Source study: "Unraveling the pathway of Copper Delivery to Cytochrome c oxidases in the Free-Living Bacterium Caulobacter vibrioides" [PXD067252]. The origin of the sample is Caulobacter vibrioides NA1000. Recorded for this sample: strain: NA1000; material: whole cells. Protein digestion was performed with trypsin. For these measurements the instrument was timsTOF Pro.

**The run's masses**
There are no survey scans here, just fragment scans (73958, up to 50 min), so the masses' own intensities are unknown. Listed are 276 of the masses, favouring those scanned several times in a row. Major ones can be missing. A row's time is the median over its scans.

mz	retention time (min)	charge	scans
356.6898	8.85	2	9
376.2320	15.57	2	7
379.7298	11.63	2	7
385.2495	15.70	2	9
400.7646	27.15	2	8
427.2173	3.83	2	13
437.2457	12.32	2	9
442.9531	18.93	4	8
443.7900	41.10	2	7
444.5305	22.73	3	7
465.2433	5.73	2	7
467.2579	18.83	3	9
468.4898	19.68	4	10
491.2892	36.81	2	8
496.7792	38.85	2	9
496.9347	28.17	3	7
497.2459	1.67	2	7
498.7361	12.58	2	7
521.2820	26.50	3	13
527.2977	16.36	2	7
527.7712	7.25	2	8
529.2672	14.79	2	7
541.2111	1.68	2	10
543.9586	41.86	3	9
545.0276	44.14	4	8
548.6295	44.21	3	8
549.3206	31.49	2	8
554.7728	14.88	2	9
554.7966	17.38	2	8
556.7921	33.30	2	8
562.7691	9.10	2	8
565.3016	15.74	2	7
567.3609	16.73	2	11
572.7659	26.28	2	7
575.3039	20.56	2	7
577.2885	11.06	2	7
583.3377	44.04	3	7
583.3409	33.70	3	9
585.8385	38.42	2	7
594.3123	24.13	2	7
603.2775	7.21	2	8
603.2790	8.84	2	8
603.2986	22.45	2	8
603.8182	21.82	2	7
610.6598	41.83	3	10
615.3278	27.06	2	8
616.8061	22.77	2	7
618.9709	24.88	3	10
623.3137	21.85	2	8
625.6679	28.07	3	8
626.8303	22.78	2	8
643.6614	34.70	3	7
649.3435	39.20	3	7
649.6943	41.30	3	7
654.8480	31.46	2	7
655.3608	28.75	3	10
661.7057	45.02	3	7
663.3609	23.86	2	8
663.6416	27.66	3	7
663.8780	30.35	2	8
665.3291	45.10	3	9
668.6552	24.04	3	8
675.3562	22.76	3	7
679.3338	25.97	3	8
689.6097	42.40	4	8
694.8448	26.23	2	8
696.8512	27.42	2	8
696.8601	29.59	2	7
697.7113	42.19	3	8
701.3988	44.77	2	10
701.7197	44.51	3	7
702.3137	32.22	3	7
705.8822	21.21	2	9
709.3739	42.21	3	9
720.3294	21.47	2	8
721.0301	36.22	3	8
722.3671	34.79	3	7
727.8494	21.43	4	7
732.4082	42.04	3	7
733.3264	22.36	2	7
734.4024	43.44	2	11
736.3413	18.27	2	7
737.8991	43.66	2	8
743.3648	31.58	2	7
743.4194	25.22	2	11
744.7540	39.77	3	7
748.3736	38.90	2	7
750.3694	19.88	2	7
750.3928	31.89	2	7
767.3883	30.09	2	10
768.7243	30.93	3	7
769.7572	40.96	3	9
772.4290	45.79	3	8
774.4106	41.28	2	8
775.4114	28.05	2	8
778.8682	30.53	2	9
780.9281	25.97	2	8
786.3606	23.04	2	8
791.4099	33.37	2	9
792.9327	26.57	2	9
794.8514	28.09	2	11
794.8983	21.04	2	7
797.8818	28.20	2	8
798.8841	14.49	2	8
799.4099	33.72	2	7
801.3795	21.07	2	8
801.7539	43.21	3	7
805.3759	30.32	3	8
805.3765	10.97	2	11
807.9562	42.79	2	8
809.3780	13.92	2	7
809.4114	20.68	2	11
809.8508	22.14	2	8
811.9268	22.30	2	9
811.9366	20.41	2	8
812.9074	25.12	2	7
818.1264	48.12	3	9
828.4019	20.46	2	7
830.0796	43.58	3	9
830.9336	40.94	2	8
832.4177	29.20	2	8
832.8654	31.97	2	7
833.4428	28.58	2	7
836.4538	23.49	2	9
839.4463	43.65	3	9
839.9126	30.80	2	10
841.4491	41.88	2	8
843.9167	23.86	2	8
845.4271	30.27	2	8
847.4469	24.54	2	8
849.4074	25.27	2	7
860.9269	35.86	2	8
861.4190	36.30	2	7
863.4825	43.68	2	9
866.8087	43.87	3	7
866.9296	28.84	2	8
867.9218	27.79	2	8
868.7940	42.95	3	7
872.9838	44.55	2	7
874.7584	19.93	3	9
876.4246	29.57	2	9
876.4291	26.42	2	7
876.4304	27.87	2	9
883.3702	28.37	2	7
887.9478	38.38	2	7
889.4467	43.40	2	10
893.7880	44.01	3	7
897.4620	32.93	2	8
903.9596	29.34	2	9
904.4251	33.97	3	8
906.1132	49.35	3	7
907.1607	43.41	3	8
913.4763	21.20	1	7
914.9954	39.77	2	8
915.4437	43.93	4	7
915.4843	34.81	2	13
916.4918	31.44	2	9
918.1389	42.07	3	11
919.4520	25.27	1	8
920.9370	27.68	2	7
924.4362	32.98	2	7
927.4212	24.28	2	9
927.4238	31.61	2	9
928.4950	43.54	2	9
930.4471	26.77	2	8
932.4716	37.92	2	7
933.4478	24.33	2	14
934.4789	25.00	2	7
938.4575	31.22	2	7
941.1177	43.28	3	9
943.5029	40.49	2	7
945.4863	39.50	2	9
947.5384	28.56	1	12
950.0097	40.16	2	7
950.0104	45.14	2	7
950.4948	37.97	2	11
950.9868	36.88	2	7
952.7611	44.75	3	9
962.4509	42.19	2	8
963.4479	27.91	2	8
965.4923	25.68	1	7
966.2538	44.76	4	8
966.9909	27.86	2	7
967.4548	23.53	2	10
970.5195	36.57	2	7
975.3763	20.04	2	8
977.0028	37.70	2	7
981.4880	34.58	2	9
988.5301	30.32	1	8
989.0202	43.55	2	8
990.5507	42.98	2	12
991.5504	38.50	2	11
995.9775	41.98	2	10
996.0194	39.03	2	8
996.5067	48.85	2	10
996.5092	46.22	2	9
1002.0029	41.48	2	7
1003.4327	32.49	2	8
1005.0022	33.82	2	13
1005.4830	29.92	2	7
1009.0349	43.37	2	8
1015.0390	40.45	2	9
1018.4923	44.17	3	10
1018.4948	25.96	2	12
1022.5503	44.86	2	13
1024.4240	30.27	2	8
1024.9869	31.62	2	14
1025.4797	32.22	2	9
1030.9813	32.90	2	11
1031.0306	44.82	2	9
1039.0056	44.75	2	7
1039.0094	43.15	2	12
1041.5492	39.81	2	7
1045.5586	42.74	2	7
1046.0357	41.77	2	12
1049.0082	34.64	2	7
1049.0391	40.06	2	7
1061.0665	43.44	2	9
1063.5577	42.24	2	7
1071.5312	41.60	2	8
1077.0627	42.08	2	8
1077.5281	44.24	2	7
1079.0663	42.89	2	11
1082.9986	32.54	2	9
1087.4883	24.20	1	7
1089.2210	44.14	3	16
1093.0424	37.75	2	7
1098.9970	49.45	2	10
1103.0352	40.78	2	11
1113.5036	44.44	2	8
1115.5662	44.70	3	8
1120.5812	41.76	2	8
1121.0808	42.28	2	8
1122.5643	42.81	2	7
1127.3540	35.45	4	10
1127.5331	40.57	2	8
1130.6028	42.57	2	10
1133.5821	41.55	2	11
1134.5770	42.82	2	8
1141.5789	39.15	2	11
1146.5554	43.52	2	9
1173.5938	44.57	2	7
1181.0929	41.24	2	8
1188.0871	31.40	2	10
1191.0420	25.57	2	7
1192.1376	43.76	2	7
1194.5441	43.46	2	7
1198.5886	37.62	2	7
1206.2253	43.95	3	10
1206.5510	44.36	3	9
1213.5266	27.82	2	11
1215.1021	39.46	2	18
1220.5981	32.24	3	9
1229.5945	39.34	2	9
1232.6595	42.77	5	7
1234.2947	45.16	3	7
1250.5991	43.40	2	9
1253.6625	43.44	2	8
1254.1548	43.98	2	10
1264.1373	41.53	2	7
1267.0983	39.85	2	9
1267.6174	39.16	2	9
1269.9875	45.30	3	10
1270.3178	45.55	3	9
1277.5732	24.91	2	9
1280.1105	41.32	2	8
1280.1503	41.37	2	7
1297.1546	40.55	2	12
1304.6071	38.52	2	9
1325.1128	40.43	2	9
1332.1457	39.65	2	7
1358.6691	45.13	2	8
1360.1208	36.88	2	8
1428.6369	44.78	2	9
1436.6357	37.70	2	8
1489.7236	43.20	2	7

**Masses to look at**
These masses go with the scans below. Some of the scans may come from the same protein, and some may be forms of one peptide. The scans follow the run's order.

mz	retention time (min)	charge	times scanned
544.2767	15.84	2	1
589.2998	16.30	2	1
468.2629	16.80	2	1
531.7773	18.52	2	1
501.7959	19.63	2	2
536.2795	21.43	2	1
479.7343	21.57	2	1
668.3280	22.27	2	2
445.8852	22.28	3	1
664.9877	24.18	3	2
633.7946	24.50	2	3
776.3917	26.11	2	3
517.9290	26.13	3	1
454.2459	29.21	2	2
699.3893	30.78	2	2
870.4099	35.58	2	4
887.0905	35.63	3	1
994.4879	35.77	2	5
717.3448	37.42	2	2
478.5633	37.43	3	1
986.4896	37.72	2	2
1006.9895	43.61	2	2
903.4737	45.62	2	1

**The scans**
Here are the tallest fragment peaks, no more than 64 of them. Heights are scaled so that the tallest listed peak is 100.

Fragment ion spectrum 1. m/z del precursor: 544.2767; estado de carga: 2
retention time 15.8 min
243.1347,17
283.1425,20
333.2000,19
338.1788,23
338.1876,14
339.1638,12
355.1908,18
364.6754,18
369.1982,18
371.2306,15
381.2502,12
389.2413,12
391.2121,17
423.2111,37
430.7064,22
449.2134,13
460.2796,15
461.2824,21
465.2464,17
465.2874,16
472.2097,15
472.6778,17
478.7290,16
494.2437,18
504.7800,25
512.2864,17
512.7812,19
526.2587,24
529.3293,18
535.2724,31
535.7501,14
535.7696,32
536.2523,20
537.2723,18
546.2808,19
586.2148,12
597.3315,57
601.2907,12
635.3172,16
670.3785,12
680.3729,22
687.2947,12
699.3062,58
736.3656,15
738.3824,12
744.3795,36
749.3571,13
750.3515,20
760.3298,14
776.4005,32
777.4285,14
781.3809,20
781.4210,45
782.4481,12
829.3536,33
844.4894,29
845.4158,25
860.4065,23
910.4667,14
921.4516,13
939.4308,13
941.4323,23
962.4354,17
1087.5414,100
Match: LETM[Oxidation]HAELK (high)
Protein: histidine kinase (CCNA_02587, A0A0H3CAX2)
Peak assignments: 389.2413 (y3+ +ELK), 460.2796 (y4+ +A), 597.3315 (y5+ +H), 744.3795 (y6+ +M[Oxidation]), 845.4158 (y7+ +T), 423.2111 (y7++), 243.1347 (b2+ +LE), 699.3062 (b6+), 941.4323 (b8+ +EL), 371.2306 (y3-H2O+), 680.3729 (y6-CH4SO+), 781.4210 (y7-CH4SO+), 391.2121 (y7-CH4SO++), 478.7290 (y8-H2O++), 635.3172 (b6-CH4SO+), 535.2724 (precursor-H2O++), 535.7696 (precursor-NH3++), 1087.5414 (precursor+)

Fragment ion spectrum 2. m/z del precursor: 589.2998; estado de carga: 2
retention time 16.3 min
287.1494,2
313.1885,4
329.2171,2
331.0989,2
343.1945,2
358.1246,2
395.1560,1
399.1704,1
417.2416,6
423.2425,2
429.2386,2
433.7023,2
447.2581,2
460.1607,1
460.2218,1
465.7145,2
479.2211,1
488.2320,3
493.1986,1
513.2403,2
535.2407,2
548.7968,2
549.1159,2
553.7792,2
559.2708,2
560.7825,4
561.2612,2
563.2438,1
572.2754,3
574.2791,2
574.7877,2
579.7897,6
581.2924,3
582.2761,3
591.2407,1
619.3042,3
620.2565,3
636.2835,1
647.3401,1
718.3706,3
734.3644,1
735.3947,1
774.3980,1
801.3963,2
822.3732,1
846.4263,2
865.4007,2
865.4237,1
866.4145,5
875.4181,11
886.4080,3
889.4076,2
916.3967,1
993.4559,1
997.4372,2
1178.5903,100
Match: ALQM[Oxidation]AEAASAAK (fairly high)
Protein: histidine kinase (CCNA_02587, A0A0H3CAX2)
Peak assignments: 447.2581 (y5+), 647.3401 (y7+ +EA), 718.3706 (y8+ +A), 865.4007 (y9+ +M[Oxidation]), 993.4559 (y10+ +Q), 553.7792 (y11++ +L), 313.1885 (b3+ +ALQ), 460.2218 (b4+ +M[Oxidation]), 889.4076 (b9+), 429.2386 (y5-H2O+), 488.2320 (y10-H2O++), 513.2403 (b5-H2O+)

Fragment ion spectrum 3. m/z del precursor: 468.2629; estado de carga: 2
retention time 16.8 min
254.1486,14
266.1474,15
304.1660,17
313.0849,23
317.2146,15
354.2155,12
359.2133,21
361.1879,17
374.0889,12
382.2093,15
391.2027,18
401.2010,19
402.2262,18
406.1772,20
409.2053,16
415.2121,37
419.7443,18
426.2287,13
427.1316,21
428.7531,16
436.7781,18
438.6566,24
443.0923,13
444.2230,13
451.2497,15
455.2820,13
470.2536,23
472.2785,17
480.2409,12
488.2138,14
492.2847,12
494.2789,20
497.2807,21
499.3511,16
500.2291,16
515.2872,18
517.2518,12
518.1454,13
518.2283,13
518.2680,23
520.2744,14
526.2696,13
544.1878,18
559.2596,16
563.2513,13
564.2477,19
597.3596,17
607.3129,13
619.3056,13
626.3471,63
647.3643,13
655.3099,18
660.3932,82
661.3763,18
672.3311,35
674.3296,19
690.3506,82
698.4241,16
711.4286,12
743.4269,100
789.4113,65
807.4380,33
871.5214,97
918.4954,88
Match: KM[Oxidation]IETAVK (high)
Protein: 2-dehydro-3-deoxygluconokinase (CCNA_01563, A0A0H3C7R2)
Peak assignments: 317.2146 (y3+ +AVK), 660.3932 (y6+ +IET), 807.4380 (y7+ +M[Oxidation]), 518.2680 (b4+), 619.3056 (b5+ +T), 690.3506 (b6+ +A), 789.4113 (b7+ +V), 743.4269 (y7-CH4SO+), 626.3471 (b6-CH4SO+), 672.3311 (b6-H2O+), 401.2010 (internal-ETAV)

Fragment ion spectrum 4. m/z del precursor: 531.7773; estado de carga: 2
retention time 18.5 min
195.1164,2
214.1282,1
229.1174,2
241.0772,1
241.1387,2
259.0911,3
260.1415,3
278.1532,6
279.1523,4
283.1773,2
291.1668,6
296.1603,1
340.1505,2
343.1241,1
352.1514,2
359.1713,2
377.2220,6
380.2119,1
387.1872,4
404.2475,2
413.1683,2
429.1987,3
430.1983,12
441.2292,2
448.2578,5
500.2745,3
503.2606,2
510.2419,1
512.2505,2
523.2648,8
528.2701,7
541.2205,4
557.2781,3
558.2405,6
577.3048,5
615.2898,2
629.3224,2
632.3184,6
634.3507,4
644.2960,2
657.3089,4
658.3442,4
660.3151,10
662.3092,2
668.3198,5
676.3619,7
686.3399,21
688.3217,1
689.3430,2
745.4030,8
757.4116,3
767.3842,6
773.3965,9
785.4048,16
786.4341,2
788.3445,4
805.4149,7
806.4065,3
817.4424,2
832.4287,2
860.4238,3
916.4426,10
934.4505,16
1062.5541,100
Match: KEEVEAVMK (high)
Protein: 2-dehydro-3-deoxygluconokinase (CCNA_01563, A0A0H3C7R2)
Peak assignments: 278.1532 (y2+ +MK), 377.2220 (y3+ +V), 448.2578 (y4+ +A), 577.3048 (y5+ +E), 676.3619 (y6+ +V), 805.4149 (y7+ +E), 934.4505 (y8+ +E), 387.1872 (b3+ +KEE), 615.2898 (b5+ +VE), 686.3399 (b6+ +A), 785.4048 (b7+ +V), 916.4426 (b8+ +M), 260.1415 (y2-H2O+), 668.3198 (b6-H2O+), 767.3842 (b7-H2O+), 658.3442 (a6+), 757.4116 (a7+), 523.2648 (precursor-NH3++), 1062.5541 (precursor+), 429.1987 (internal-EVEA)
Another precursor seems to contribute: RGTDVMLSGK, charge 2, m/z 532.28; its peaks: 214.1282 (b2+), 291.1668 (y3+), 404.2475 (y4+), 660.3151 (b6+), 773.3965 (b7+), 860.4238 (b8+)

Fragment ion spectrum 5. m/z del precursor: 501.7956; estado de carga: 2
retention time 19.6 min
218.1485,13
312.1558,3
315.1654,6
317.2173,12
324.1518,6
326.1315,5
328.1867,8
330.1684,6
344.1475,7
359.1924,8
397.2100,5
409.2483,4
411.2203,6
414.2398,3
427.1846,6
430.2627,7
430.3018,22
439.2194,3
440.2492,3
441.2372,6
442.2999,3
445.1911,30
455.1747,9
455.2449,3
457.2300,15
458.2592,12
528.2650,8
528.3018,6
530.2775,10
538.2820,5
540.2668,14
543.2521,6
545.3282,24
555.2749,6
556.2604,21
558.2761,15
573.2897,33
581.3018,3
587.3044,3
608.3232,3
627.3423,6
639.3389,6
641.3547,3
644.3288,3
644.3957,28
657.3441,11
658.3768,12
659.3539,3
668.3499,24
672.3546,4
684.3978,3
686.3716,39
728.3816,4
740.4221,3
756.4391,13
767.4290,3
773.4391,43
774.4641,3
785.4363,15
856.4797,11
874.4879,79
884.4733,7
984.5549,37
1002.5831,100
Match: KTEVDIVAK (high)
Protein: DEAD-box ATP-dependent RNA helicase RhpA (rhlB, A0A0H3C8I9)
Peak assignments: 218.1485 (y2+ +AK), 317.2173 (y3+ +V), 430.3018 (y4+ +I), 545.3282 (y5+ +D), 644.3957 (y6+ +V), 773.4391 (y7+ +E), 874.4879 (y8+ +T), 359.1924 (b3+ +KTE), 458.2592 (b4+ +V), 573.2897 (b5+ +D), 686.3716 (b6+ +I), 785.4363 (b7+ +V), 856.4797 (b8+ +A), 528.3018 (y5-NH3+), 440.2492 (b4-H2O+), 441.2372 (b4-NH3+), 555.2749 (b5-H2O+), 556.2604 (b5-NH3+), 767.4290 (b7-H2O+), 430.2627 (a4+), 658.3768 (a6+), 1002.5831 (precursor+), 312.1558 (internal-TEV-H2O), 326.1315 (internal-EVD-H2O), 328.1867 (internal-VDI), 330.1684 (internal-TEV), 344.1475 (internal-EVD), 445.1911 (internal-TEVD), 457.2300 (internal-EVDI)

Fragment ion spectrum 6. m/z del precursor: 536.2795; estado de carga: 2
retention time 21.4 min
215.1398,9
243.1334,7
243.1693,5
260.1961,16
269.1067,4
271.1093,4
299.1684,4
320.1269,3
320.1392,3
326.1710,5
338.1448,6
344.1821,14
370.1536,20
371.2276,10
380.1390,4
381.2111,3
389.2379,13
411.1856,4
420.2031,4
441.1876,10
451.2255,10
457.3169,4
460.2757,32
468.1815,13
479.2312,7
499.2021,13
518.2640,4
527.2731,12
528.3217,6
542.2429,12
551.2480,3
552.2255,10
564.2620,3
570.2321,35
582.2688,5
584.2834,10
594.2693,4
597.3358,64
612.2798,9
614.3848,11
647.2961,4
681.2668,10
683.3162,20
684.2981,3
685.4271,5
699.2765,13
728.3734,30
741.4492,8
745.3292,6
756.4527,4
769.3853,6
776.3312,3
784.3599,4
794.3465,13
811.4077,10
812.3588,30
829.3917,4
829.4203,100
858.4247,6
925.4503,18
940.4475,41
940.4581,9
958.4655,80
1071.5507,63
Relative to scan 1, this peptide measures about 15.99 Da lighter. Recurring here: that scan's b2+, y3+, y4+ and y5+. Shifted by that mass: scan 1's b6+ to 683.3162, b8+ to 925.4503, y6+ to 728.3734, y7+ to 829.4203.
Match: LETMHAELK (high)
Protein: histidine kinase (CCNA_02587, A0A0H3CAX2)
Peak assignments: 260.1961 (y2+ +LK), 389.2379 (y3+ +E), 460.2757 (y4+ +A), 597.3358 (y5+ +H), 299.1684 (y5++), 728.3734 (y6+ +M), 829.4203 (y7+ +T), 958.4655 (y8+ +E), 243.1334 (b2+ +LE), 344.1821 (b3+ +T), 612.2798 (b5+ +MH), 683.3162 (b6+ +A), 812.3588 (b7+ +E), 925.4503 (b8+ +L), 243.1693 (y2-NH3+), 371.2276 (y3-H2O+), 811.4077 (y7-H2O+), 940.4581 (y8-H2O+), 326.1710 (b3-H2O+), 594.2693 (b5-H2O+), 794.3465 (b7-H2O+), 215.1398 (a2+), 584.2834 (a5+), 784.3599 (a7+), 527.2731 (precursor-H2O++), 1071.5507 (precursor+), 269.1067 (internal-MH), 338.1448 (internal-HAE), 370.1536 (internal-TMH), 441.1876 (internal-TMHA), 451.2255 (internal-HAEL)

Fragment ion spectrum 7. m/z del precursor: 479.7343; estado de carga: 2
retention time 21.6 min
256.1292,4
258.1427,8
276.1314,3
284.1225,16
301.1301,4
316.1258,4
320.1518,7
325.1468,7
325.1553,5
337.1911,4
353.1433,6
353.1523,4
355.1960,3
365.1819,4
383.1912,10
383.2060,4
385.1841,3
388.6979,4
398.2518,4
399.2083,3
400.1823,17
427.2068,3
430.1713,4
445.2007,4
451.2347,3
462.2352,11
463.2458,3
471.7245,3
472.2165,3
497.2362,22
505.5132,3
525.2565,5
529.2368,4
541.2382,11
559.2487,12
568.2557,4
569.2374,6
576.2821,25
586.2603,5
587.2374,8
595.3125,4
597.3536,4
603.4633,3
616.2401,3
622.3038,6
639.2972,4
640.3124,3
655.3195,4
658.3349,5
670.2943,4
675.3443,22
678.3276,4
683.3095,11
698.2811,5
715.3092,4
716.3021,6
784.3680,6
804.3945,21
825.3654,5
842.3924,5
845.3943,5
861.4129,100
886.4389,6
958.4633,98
Match: PGEVNWEK (high)
Protein: 2-dehydro-3-deoxygluconokinase (CCNA_01563, A0A0H3C7R2)
Peak assignments: 462.2352 (y3+ +WEK), 576.2821 (y4+ +N), 675.3443 (y5+ +V), 804.3945 (y6+ +E), 861.4129 (y7+ +G), 284.1225 (b3+ +PGE), 383.1912 (b4+ +V), 497.2362 (b5+ +N), 683.3095 (b6+ +W), 258.1427 (y2-H2O+), 445.2007 (y3-NH3+), 559.2487 (y4-NH3+), 365.1819 (b4-H2O+), 256.1292 (a3+), 355.1960 (a4+), 655.3195 (a6+), 958.4633 (precursor+), 301.1301 (internal-NW), 400.1823 (internal-GEVN), 430.1713 (internal-NWE)

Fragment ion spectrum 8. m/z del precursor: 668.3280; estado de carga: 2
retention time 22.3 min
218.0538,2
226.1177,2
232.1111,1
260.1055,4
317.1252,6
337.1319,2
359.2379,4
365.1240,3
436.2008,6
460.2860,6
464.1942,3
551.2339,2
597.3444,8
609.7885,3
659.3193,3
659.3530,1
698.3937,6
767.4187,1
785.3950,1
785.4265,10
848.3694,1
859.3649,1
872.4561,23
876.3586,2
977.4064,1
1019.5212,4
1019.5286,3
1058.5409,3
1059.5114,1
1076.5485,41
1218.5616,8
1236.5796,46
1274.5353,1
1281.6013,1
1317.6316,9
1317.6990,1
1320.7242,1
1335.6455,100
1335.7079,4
Match: VC[Carbamidomethyl]GFSSTHTALR (high)
Protein: DUF3052 domain-containing protein (CCNA_02657, A0A0H3CB58)
Peak assignments: 359.2379 (y3+ +ALR), 460.2860 (y4+ +T), 597.3444 (y5+ +H), 698.3937 (y6+ +T), 785.4265 (y7+ +S), 872.4561 (y8+ +S), 1019.5286 (y9+ +F), 1076.5485 (y10+ +G), 1236.5796 (y11+ +C[Carbamidomethyl]), 260.1055 (b2+ +VC[Carbamidomethyl]), 317.1252 (b3+ +G), 464.1942 (b4+ +F), 551.2339 (b5+ +S), 876.3586 (b8+ +STH), 977.4064 (b9+ +T), 767.4187 (y7-H2O+), 1058.5409 (y10-H2O+), 1059.5114 (y10-NH3+), 1218.5616 (y11-H2O+), 609.7885 (y11-H2O++), 232.1111 (a2+), 436.2008 (a4+), 848.3694 (a8+), 659.3193 (precursor-H2O++), 1335.6455 (precursor+), 365.1240 (internal-C[Carbamidomethyl]GF)

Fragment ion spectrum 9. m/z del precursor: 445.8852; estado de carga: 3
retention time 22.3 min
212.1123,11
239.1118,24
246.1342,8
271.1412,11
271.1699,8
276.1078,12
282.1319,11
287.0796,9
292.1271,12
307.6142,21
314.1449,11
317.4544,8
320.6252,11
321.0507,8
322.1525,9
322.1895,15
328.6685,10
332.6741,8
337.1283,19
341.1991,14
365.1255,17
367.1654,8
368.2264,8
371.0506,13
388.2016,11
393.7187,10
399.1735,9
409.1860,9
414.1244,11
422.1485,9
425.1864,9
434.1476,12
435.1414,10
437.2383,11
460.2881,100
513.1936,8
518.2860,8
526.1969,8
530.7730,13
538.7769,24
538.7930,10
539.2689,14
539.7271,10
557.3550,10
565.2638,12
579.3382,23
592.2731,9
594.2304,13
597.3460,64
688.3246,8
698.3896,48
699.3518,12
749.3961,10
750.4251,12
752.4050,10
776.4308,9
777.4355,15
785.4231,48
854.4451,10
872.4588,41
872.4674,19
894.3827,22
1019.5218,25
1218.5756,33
Same neutral mass as scan 8, in a different charge state and at about the same time. The peaks in common include scan 8's y4+, y5+, y6+, y7+, y8+ and y9+.
Match: VC[Carbamidomethyl]GFSSTHTALR (high)
Protein: DUF3052 domain-containing protein (CCNA_02657, A0A0H3CB58)
Peak assignments: 460.2881 (y4+), 597.3460 (y5+ +H), 698.3896 (y6+ +T), 785.4231 (y7+ +S), 872.4588 (y8+ +S), 1019.5218 (y9+ +F), 538.7769 (y10++ +G), 579.3382 (y5-H2O+), 854.4451 (y8-H2O+), 1218.5756 (y11-H2O+), 239.1118 (internal-TH), 292.1271 (internal-GFS), 365.1255 (internal-C[Carbamidomethyl]GF)

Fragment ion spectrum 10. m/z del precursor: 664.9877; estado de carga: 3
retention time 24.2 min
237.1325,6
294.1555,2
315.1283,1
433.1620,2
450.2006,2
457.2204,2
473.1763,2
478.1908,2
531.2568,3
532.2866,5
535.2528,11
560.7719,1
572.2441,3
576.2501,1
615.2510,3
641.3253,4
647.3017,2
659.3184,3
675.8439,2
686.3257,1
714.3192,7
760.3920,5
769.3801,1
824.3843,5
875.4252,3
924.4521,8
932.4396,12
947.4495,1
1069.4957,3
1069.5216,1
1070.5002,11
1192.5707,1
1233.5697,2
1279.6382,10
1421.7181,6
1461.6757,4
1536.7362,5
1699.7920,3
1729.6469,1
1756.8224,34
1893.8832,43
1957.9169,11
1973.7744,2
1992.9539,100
Match: VHGYDAAPIHGDLDQTQR (high)
Protein: DEAD-box ATP-dependent RNA helicase RhpA (rhlB, A0A0H3C8I9)
Peak assignments: 532.2866 (y4+), 647.3017 (y5+ +D), 760.3920 (y6+ +L), 875.4252 (y7+ +D), 932.4396 (y8+ +G), 1069.4957 (y9+ +H), 535.2528 (y9++), 1279.6382 (y11+ +PI), 675.8439 (y12++ +A), 1421.7181 (y13+ +A), 1536.7362 (y14+ +D), 1699.7920 (y15+ +Y), 1756.8224 (y16+ +G), 1893.8832 (y17+ +H), 947.4495 (y17++), 237.1325 (b2+ +VH), 294.1555 (b3+ +G), 457.2204 (b4+ +Y), 572.2441 (b5+ +D), 714.3192 (b7+ +AA), 924.4521 (b9+ +PI), 531.2568 (b10++ +H), 1233.5697 (b12+ +GD), 1461.6757 (b14+ +LD), 686.3257 (a7+), 659.3184 (precursor-NH3+++), 1992.9539 (precursor+), 473.1763 (internal-HGYD)

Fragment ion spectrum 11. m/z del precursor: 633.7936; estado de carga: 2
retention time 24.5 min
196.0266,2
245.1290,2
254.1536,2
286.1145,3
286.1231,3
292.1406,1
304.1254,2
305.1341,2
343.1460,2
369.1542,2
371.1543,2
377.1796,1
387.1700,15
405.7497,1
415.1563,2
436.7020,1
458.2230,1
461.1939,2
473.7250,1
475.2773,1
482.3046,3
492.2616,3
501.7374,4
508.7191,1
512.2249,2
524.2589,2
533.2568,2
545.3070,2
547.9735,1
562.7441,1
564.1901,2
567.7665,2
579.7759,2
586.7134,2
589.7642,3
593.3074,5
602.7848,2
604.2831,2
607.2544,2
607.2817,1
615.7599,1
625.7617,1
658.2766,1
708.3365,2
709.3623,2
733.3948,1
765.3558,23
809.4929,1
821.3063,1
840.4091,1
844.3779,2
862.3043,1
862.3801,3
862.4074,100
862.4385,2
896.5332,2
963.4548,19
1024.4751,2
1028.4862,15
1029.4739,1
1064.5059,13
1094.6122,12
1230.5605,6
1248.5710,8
Match: AMTTPGDTSMVR (high)
Protein: 2-dehydro-3-deoxygluconokinase (CCNA_01563, A0A0H3C7R2)
Peak assignments: 492.2616 (y4+), 593.3074 (y5+ +T), 708.3365 (y6+ +D), 765.3558 (y7+ +G), 862.4074 (y8+ +P), 963.4548 (y9+ +T), 1064.5059 (y10+ +T), 589.7642 (y11-NH3++), 286.1231 (b3-H2O+), 387.1700 (b4-H2O+), 371.1543 (internal-TPGD)

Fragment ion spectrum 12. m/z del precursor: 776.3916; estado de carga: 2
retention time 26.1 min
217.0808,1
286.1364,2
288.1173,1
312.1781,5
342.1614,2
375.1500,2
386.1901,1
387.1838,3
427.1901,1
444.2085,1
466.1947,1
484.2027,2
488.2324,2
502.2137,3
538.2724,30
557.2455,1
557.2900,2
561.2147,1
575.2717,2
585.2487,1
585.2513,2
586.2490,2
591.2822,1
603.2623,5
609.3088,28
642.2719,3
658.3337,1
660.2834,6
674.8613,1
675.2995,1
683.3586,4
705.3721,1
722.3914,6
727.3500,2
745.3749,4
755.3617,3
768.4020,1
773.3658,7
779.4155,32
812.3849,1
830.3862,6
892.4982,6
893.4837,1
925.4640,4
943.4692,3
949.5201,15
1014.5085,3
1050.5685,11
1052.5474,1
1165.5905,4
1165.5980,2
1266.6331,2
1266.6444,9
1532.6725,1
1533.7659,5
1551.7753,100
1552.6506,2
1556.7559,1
Match: GEVTDTGIGIAPEHR (high)
Protein: histidine kinase (CCNA_02587, A0A0H3CAX2)
Peak assignments: 312.1781 (y2+ +HR), 538.2724 (y4+ +PE), 609.3088 (y5+ +A), 722.3914 (y6+ +I), 779.4155 (y7+ +G), 892.4982 (y8+ +I), 949.5201 (y9+ +G), 1050.5685 (y10+ +T), 1165.5980 (y11+ +D), 1266.6444 (y12+ +T), 683.3586 (y13++ +V), 286.1364 (b3+ +GEV), 387.1838 (b4+ +T), 502.2137 (b5+ +D), 603.2623 (b6+ +T), 660.2834 (b7+ +G), 773.3658 (b8+ +I), 830.3862 (b9+ +G), 943.4692 (b10+ +I), 1014.5085 (b11+ +A), 705.3721 (y6-NH3+), 484.2027 (b5-H2O+), 585.2513 (b6-H2O+), 642.2719 (b7-H2O+), 755.3617 (b8-H2O+), 812.3849 (b9-H2O+), 925.4640 (b10-H2O+), 745.3749 (a8+), 1551.7753 (precursor+), 217.0808 (internal-TD), 375.1500 (internal-TDTG), 586.2490 (b6-H2O+ isotope)

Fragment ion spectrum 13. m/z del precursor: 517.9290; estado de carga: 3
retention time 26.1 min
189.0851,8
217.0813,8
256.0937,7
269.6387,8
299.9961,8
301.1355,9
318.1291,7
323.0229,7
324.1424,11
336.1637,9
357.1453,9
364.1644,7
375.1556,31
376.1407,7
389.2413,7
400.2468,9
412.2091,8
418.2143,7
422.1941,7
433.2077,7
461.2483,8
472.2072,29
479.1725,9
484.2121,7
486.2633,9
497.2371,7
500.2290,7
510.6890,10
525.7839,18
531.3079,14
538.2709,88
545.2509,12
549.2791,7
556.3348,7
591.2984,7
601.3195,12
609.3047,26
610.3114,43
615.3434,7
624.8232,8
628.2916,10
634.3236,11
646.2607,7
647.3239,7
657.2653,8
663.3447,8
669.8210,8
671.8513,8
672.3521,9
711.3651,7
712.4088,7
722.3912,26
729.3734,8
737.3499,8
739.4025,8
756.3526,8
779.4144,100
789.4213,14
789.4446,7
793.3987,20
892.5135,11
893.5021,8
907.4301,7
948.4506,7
The same neutral mass as scan 12, at another charge and at about the same time. The peaks in common include that scan's y4+, y5+, y6+ and y7+.
Match: GEVTDTGIGIAPEHR (fairly high)
Protein: histidine kinase (CCNA_02587, A0A0H3CAX2)
Peak assignments: 538.2709 (y4+), 269.6387 (y4++), 609.3047 (y5+ +A), 722.3912 (y6+ +I), 779.4144 (y7+ +G), 525.7839 (y10++ +TGI), 591.2984 (y5-H2O+), 624.8232 (y12-H2O++), 318.1291 (internal-TDT)

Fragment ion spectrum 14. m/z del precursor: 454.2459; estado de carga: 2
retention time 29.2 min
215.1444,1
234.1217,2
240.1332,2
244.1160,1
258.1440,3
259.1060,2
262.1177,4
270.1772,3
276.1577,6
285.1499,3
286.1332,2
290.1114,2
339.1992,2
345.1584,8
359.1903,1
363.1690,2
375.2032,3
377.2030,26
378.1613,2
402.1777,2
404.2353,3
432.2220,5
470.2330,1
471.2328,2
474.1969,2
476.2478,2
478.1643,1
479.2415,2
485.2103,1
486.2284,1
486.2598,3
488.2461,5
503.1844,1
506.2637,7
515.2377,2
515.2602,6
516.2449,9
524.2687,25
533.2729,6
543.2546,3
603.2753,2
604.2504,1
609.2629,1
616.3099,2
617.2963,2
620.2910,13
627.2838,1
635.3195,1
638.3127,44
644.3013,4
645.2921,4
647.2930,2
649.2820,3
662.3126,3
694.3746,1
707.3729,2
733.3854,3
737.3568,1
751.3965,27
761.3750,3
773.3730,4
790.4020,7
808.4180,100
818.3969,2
Match: VGLNFTEK (high)
Protein: 2-dehydro-3-deoxygluconokinase (CCNA_01563, A0A0H3C7R2)
Peak assignments: 276.1577 (y2+ +EK), 377.2030 (y3+ +T), 524.2687 (y4+ +F), 638.3127 (y5+ +N), 751.3965 (y6+ +L), 808.4180 (y7+ +G), 270.1772 (b3+ +VGL), 761.3750 (b7+), 258.1440 (y2-H2O+), 359.1903 (y3-H2O+), 506.2637 (y4-H2O+), 733.3854 (y6-H2O+), 790.4020 (y7-H2O+), 234.1217 (internal-NF-CO), 262.1177 (internal-NF), 375.2032 (internal-LNF), 432.2220 (internal-GLNF), 476.2478 (internal-LNFT)

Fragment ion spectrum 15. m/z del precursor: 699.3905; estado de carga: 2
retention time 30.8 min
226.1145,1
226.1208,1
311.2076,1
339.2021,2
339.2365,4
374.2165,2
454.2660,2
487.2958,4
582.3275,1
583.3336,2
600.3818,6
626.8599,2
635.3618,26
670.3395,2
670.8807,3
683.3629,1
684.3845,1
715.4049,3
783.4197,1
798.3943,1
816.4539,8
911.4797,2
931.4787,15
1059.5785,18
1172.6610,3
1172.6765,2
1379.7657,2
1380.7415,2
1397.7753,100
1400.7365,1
Match: GAPLKDTDILGAAR (high)
Protein: DUF3052 domain-containing protein (CCNA_02657, A0A0H3CB58)
Peak assignments: 374.2165 (y4+), 487.2958 (y5+ +L), 600.3818 (y6+ +I), 715.4049 (y7+ +D), 816.4539 (y8+ +T), 931.4787 (y9+ +D), 1059.5785 (y10+ +K), 1172.6610 (y11+ +L), 635.3618 (y12++ +P), 670.8807 (y13++ +A), 226.1208 (b3+ +GAP), 339.2021 (b4+ +L), 582.3275 (b6+ +KD), 683.3629 (b7+ +T), 798.3943 (b8+ +D), 911.4797 (b9+ +I), 626.8599 (y12-NH3++), 311.2076 (a4+), 1397.7753 (precursor+), 339.2365 (internal-PLK), 454.2660 (internal-PLKD), 670.3395 (internal-PLKDTD)

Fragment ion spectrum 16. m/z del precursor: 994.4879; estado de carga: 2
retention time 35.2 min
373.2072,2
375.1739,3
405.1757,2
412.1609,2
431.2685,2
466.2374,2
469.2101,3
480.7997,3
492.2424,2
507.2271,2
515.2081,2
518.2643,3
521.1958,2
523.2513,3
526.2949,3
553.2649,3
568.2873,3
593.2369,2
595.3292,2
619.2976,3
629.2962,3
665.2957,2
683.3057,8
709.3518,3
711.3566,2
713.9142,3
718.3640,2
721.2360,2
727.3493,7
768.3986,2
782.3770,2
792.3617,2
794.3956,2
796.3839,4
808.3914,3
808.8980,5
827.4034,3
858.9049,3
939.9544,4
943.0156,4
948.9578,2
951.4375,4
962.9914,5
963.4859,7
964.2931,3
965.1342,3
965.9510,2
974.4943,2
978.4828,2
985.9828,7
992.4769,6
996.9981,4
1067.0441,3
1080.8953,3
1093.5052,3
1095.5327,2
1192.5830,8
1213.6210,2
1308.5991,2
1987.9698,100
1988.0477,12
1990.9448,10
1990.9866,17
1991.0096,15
Match: TGITYM[Oxidation]LVTPADDKGFDK (fairly high)
Protein: DEAD-box ATP-dependent RNA helicase RhpA (rhlB, A0A0H3C8I9)
Peak assignments: 466.2374 (y4+), 709.3518 (y6+ +DK), 992.4769 (y9+ +PAD), 1093.5052 (y10+ +T), 1192.5830 (y11+ +V), 808.3914 (y14++ +YM[Oxidation]L), 858.9049 (y15++ +T), 373.2072 (b4+), 683.3057 (b6+ +YM[Oxidation]), 796.3839 (b7+ +L), 518.2643 (b5-H2O+), 665.2957 (b6-H2O+), 978.4828 (b9-H2O+), 768.3986 (a7+), 985.9828 (precursor-NH3++), 1987.9698 (precursor+), 808.8980 (y14++ isotope)

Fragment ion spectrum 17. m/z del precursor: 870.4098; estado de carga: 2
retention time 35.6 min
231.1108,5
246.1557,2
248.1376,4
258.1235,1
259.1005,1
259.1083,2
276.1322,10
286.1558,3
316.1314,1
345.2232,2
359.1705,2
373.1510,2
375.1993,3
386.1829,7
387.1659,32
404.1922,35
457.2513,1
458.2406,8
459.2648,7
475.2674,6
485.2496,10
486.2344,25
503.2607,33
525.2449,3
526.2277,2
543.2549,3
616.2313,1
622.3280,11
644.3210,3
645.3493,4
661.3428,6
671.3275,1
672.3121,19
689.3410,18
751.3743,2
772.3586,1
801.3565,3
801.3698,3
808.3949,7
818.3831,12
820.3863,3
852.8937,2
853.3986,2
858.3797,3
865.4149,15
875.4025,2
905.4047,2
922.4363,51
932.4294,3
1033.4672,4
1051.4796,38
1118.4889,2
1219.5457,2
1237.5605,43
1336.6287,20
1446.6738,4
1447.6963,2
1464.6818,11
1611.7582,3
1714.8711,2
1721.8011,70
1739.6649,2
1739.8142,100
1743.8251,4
Match: QFQVWEGGGEYNVAR (high)
Protein: 2-dehydro-3-deoxygluconokinase (CCNA_01563, A0A0H3C7R2)
Peak assignments: 246.1557 (y2+ +AR), 345.2232 (y3+ +V), 459.2648 (y4+ +N), 622.3280 (y5+ +Y), 751.3743 (y6+ +E), 808.3949 (y7+ +G), 865.4149 (y8+ +G), 922.4363 (y9+ +G), 1051.4796 (y10+ +E), 1237.5605 (y11+ +W), 1336.6287 (y12+ +V), 1464.6818 (y13+ +Q), 1611.7582 (y14+ +F), 276.1322 (b2+ +QF), 404.1922 (b3+ +Q), 503.2607 (b4+ +V), 689.3410 (b5+ +W), 818.3831 (b6+ +E), 875.4025 (b7+ +G), 932.4294 (b8+ +G), 1118.4889 (b10+ +GE), 905.4047 (y9-NH3+), 1033.4672 (y10-H2O+), 1219.5457 (y11-H2O+), 1446.6738 (y13-H2O+), 258.1235 (b2-H2O+), 259.1083 (b2-NH3+), 386.1829 (b3-H2O+), 387.1659 (b3-NH3+), 485.2496 (b4-H2O+), 486.2344 (b4-NH3+), 671.3275 (b5-H2O+), 672.3121 (b5-NH3+), 801.3565 (b6-NH3+), 858.3797 (b7-NH3+), 248.1376 (a2+), 475.2674 (a4+), 661.3428 (a5+), 1739.8142 (precursor+), 286.1558 (internal-VW), 316.1314 (internal-WE), 373.1510 (internal-WEG), 375.1993 (internal-FQV), 543.2549 (internal-QVWE)

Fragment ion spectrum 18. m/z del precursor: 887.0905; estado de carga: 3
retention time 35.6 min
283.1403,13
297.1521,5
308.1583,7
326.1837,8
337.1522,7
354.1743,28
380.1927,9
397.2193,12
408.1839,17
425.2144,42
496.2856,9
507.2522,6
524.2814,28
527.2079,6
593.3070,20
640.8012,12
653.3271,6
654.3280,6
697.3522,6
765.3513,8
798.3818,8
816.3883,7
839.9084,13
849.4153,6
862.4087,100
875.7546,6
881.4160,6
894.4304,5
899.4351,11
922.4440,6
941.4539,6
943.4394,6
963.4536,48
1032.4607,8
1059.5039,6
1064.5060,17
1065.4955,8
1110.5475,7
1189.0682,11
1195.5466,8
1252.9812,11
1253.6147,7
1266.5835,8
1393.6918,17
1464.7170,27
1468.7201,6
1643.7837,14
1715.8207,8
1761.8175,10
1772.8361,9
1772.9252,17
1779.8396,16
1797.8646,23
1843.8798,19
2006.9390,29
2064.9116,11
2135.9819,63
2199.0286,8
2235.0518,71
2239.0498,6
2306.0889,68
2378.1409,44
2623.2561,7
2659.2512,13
Relative to scan 11, this peptide measures about 1392.68 Da heavier. Shared peaks include that scan's y5+, y7+, y8+, y9+ and y10+.
Match: GPQAAVEYGAAHGALAMTTPGDTSMVR (high)
Protein: 2-dehydro-3-deoxygluconokinase (CCNA_01563, A0A0H3C7R2)
Peak assignments: 593.3070 (y5+), 765.3513 (y7+ +GD), 862.4087 (y8+ +P), 963.4536 (y9+ +T), 1064.5060 (y10+ +T), 1195.5466 (y11+ +M), 1266.5835 (y12+ +A), 1715.8207 (y17+), 1843.8798 (y19+ +GA), 922.4440 (y19++), 2006.9390 (y20+ +Y), 2135.9819 (y21+ +E), 2235.0518 (y22+ +V), 2306.0889 (y23+ +A), 1189.0682 (y24++ +A), 283.1403 (b3+ +GPQ), 354.1743 (b4+ +A), 425.2144 (b5+ +A), 524.2814 (b6+ +V), 653.3271 (b7+ +E), 816.3883 (b8+ +Y), 640.8012 (b14++), 1393.6918 (b15+ +L), 697.3522 (b15++), 1464.7170 (b16+ +A), 798.3818 (b17++ +M), 1797.8646 (b19+ +TT), 899.4351 (b19++), 849.4153 (y17-H2O++), 337.1522 (b4-NH3+), 408.1839 (b5-NH3+), 507.2522 (b6-NH3+), 839.9084 (b18-H2O++), 1779.8396 (b19-H2O+), 326.1837 (a4+), 397.2193 (a5+), 496.2856 (a6+), 881.4160 (precursor-NH3+++), 2659.2512 (precursor+)

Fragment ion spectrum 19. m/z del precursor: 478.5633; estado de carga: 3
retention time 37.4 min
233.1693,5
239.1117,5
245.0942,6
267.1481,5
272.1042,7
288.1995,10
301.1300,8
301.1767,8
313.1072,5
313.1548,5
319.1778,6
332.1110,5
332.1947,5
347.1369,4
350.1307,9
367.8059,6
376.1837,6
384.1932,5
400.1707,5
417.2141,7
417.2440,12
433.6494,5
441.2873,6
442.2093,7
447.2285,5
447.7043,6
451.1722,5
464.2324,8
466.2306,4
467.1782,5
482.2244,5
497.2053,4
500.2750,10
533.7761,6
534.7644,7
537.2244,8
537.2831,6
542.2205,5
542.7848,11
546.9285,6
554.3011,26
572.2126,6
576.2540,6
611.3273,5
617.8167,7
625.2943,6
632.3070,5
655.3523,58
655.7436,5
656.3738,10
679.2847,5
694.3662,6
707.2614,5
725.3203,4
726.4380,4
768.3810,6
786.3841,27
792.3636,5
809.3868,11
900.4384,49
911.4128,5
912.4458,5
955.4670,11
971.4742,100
Match: SDFLANMTHELR (high)
Protein: histidine kinase (CCNA_02587, A0A0H3CAX2)
Peak assignments: 288.1995 (y2+ +LR), 417.2440 (y3+ +E), 554.3011 (y4+ +H), 655.3523 (y5+ +T), 786.3841 (y6+ +M), 900.4384 (y7+ +N), 971.4742 (y8+ +A), 542.7848 (y9++ +L), 350.1307 (b3+ +SDF), 537.2831 (y4-NH3+), 319.1778 (y5-H2O++), 768.3810 (y6-H2O+), 442.2093 (y7-NH3++), 533.7761 (y9-H2O++), 239.1117 (internal-TH), 332.1947 (internal-FLA), 347.1369 (internal-NMT), 376.1837 (internal-DFL)

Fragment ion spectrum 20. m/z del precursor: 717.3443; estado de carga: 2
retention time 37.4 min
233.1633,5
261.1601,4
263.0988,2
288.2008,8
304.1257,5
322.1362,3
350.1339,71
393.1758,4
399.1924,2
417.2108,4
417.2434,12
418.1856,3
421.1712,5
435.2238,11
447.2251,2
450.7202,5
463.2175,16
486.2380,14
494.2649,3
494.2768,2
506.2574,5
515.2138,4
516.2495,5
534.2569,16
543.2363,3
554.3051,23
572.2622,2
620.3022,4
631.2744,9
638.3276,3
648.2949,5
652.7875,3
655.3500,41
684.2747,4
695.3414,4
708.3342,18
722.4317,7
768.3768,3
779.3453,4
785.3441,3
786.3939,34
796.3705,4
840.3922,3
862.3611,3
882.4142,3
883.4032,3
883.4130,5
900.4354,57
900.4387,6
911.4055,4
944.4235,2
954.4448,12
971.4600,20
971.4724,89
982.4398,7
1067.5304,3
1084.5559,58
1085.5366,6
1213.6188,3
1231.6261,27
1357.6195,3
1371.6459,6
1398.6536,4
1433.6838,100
Same neutral mass as scan 19, in a different charge state and at about the same time. The peaks in common include scan 19's b3+, y2+, y3+, y4+, y5+, y6+, y7+ and y8+.
Match: SDFLANMTHELR (high)
Protein: histidine kinase (CCNA_02587, A0A0H3CAX2)
Peak assignments: 288.2008 (y2+ +LR), 417.2434 (y3+ +E), 554.3051 (y4+ +H), 655.3500 (y5+ +T), 786.3939 (y6+ +M), 900.4354 (y7+ +N), 450.7202 (y7++), 971.4724 (y8+ +A), 486.2380 (y8++), 1084.5559 (y9+ +L), 1231.6261 (y10+ +F), 350.1339 (b3+ +SDF), 463.2175 (b4+ +L), 534.2569 (b5+ +A), 648.2949 (b6+ +N), 779.3453 (b7+ +M), 638.3276 (y5-NH3+), 768.3768 (y6-H2O+), 882.4142 (y7-H2O+), 883.4130 (y7-NH3+), 954.4448 (y8-NH3+), 1067.5304 (y9-NH3+), 1213.6188 (y10-H2O+), 516.2495 (b5-H2O+), 631.2744 (b6-NH3+), 322.1362 (a3+), 435.2238 (a4+), 506.2574 (a5+), 620.3022 (a6+), 708.3342 (precursor-H2O++), 1433.6838 (precursor+), 233.1633 (internal-FL-CO), 261.1601 (internal-FL), 447.2251 (internal-DFLA)

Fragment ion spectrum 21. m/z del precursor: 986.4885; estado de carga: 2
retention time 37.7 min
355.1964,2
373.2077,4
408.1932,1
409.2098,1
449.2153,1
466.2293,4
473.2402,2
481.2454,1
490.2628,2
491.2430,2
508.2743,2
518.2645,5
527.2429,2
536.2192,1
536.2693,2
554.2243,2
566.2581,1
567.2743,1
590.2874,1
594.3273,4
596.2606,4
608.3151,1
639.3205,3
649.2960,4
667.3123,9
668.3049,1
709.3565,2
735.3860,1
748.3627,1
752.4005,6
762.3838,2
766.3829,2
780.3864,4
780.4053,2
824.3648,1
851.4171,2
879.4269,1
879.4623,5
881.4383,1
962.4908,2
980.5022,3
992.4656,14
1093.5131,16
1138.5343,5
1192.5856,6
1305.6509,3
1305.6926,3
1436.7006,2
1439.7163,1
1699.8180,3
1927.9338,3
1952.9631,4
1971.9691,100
Compared with scan 16, the neutral mass is about 16.00 Da lighter. Shared peaks include that scan's b4+, y4+, y6+, y9+, y10+ and y11+. Shifted by that mass: that scan's b6+ to 667.3123.
Match: TGITYMLVTPADDKGFDK (high)
Protein: DEAD-box ATP-dependent RNA helicase RhpA (rhlB, A0A0H3C8I9)
Peak assignments: 409.2098 (y3+ +FDK), 466.2293 (y4+ +G), 594.3273 (y5+ +K), 709.3565 (y6+ +D), 824.3648 (y7+ +D), 992.4656 (y9+ +PA), 1093.5131 (y10+ +T), 1192.5856 (y11+ +V), 1305.6509 (y12+ +L), 1436.7006 (y13+ +M), 373.2077 (b4+), 536.2693 (b5+ +Y), 667.3123 (b6+ +M), 780.4053 (b7+ +L), 879.4623 (b8+ +V), 980.5022 (b9+ +T), 355.1964 (b4-H2O+), 518.2645 (b5-H2O+), 649.2960 (b6-H2O+), 762.3838 (b7-H2O+), 962.4908 (b9-H2O+), 508.2743 (a5+), 639.3205 (a6+), 752.4005 (a7+), 1971.9691 (precursor+), 408.1932 (internal-YML), 527.2429 (internal-PADDK)

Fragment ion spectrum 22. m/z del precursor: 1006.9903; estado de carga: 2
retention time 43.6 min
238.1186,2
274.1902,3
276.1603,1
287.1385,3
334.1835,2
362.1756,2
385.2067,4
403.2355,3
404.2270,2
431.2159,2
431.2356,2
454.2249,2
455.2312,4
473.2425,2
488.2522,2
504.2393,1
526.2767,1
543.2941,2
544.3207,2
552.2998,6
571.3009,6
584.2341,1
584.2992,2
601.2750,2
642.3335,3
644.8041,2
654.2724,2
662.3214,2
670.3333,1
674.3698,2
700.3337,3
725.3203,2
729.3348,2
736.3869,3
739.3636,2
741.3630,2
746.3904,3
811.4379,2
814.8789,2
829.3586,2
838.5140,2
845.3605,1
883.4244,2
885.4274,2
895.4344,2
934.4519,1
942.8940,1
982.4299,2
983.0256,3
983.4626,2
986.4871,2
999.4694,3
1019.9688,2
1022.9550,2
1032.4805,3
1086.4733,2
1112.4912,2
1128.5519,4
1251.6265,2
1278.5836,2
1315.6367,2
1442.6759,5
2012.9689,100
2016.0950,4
Match: IGVDSVEGQGSTFWFEVR (fairly high)
Protein: histidine kinase (CCNA_02587, A0A0H3CAX2)
Peak assignments: 274.1902 (y2+ +VR), 403.2355 (y3+ +E), 736.3869 (y5+ +WF), 1128.5519 (y9+), 1442.6759 (y12+ +EGQ), 814.8789 (y14++ +SV), 385.2067 (b4+), 571.3009 (b6+ +SV), 885.4274 (b9+ +EGQ), 454.2249 (b5-H2O+), 739.3636 (b8-H2O+), 2012.9689 (precursor+)

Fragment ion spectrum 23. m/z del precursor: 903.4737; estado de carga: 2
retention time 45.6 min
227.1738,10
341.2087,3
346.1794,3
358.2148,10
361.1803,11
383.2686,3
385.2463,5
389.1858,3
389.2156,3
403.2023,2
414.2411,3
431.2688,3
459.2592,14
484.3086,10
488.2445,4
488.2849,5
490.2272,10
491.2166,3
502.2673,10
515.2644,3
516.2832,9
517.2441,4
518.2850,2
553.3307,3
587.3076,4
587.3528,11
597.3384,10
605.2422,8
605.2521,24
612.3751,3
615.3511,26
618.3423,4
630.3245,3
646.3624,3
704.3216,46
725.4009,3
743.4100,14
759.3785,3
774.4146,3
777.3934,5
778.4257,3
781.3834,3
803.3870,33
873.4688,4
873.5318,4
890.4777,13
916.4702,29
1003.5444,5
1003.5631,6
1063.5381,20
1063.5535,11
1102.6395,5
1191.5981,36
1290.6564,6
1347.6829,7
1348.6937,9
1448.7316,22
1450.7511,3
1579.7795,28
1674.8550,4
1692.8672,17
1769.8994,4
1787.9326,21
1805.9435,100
Match: LLMTGVQFLVVDEADR (high)
Protein: DEAD-box ATP-dependent RNA helicase RhpA (rhlB, A0A0H3C8I9)
Peak assignments: 361.1803 (y3+ +ADR), 490.2272 (y4+ +E), 605.2521 (y5+ +D), 704.3216 (y6+ +V), 803.3870 (y7+ +V), 916.4702 (y8+ +L), 1063.5381 (y9+ +F), 1191.5981 (y10+ +Q), 1290.6564 (y11+ +V), 1347.6829 (y12+ +G), 1448.7316 (y13+ +T), 1579.7795 (y14+ +M), 1692.8672 (y15+ +L), 227.1738 (b2+ +LL), 358.2148 (b3+ +M), 459.2592 (b4+ +T), 516.2832 (b5+ +G), 615.3511 (b6+ +V), 743.4100 (b7+ +Q), 890.4777 (b8+ +F), 1003.5631 (b9+ +L), 1102.6395 (b10+ +V), 781.3834 (y14-H2O++), 1674.8550 (y15-H2O+), 597.3384 (b6-H2O+), 725.4009 (b7-H2O+), 431.2688 (a4+), 488.2849 (a5+), 587.3528 (a6+), 1805.9435 (precursor+), 346.1794 (internal-LMT), 389.1858 (internal-MTGV), 389.2156 (internal-QFL), 403.2023 (internal-LMTG), 1348.6937 (y12+ isotope)

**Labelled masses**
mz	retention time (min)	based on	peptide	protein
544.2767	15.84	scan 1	LETM[Oxidation]HAELK	histidine kinase (A0A0H3CAX2)
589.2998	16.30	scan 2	ALQM[Oxidation]AEAASAAK	histidine kinase (A0A0H3CAX2)
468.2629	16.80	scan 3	KM[Oxidation]IETAVK	2-dehydro-3-deoxygluconokinase (A0A0H3C7R2)
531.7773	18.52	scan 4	KEEVEAVMK	2-dehydro-3-deoxygluconokinase (A0A0H3C7R2)
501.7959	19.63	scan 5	KTEVDIVAK	rhlB
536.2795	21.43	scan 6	LETMHAELK	histidine kinase (A0A0H3CAX2)
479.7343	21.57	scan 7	PGEVNWEK	2-dehydro-3-deoxygluconokinase (A0A0H3C7R2)
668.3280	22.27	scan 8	VC[Carbamidomethyl]GFSSTHTALR	DUF3052 domain-containing protein (A0A0H3CB58)
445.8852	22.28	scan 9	VC[Carbamidomethyl]GFSSTHTALR	DUF3052 domain-containing protein (A0A0H3CB58)
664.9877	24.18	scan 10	VHGYDAAPIHGDLDQTQR	rhlB
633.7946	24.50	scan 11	AMTTPGDTSMVR	2-dehydro-3-deoxygluconokinase (A0A0H3C7R2)
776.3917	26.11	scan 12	GEVTDTGIGIAPEHR	histidine kinase (A0A0H3CAX2)
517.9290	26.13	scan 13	GEVTDTGIGIAPEHR	histidine kinase (A0A0H3CAX2)
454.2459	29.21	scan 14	VGLNFTEK	2-dehydro-3-deoxygluconokinase (A0A0H3C7R2)
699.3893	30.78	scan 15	GAPLKDTDILGAAR	DUF3052 domain-containing protein (A0A0H3CB58)
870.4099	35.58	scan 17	QFQVWEGGGEYNVAR	2-dehydro-3-deoxygluconokinase (A0A0H3C7R2)
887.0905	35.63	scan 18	GPQAAVEYGAAHGALAMTTPGDTSMVR	2-dehydro-3-deoxygluconokinase (A0A0H3C7R2)
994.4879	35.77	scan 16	TGITYM[Oxidation]LVTPADDKGFDK	rhlB
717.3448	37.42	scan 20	SDFLANMTHELR	histidine kinase (A0A0H3CAX2)
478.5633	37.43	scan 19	SDFLANMTHELR	histidine kinase (A0A0H3CAX2)
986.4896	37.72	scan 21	TGITYMLVTPADDKGFDK	rhlB
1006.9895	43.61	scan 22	IGVDSVEGQGSTFWFEVR	histidine kinase (A0A0H3CAX2)
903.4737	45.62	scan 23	LLMTGVQFLVVDEADR	rhlB

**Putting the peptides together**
- Scans 1, 2, 6, 12, 13, 19, 20 and 22: 5 peptides of histidine kinase (CCNA_02587, A0A0H3CAX2). These scans cover residues 69-77, 223-246, 387-401 and 440-457 of its 605 residues.
- Scans 3, 4, 7, 11, 14, 17 and 18: 7 peptides of 2-dehydro-3-deoxygluconokinase (CCNA_01563, A0A0H3C7R2). These scans cover residues 40-54, 107-114, 137-144, 251-258 and 325-360 of its 368 residues.
- Scans 5, 10, 16, 21 and 23: 4 peptides of DEAD-box ATP-dependent RNA helicase RhpA (rhlB, A0A0H3C8I9). These scans cover residues 143-158, 256-264, 268-285 and 343-360 of its 517 residues.
- Scans 8, 9 and 15: 2 peptides of DUF3052 domain-containing protein (CCNA_02657, A0A0H3CB58). These scans cover residues 158-171 and 180-191 of its 198 residues.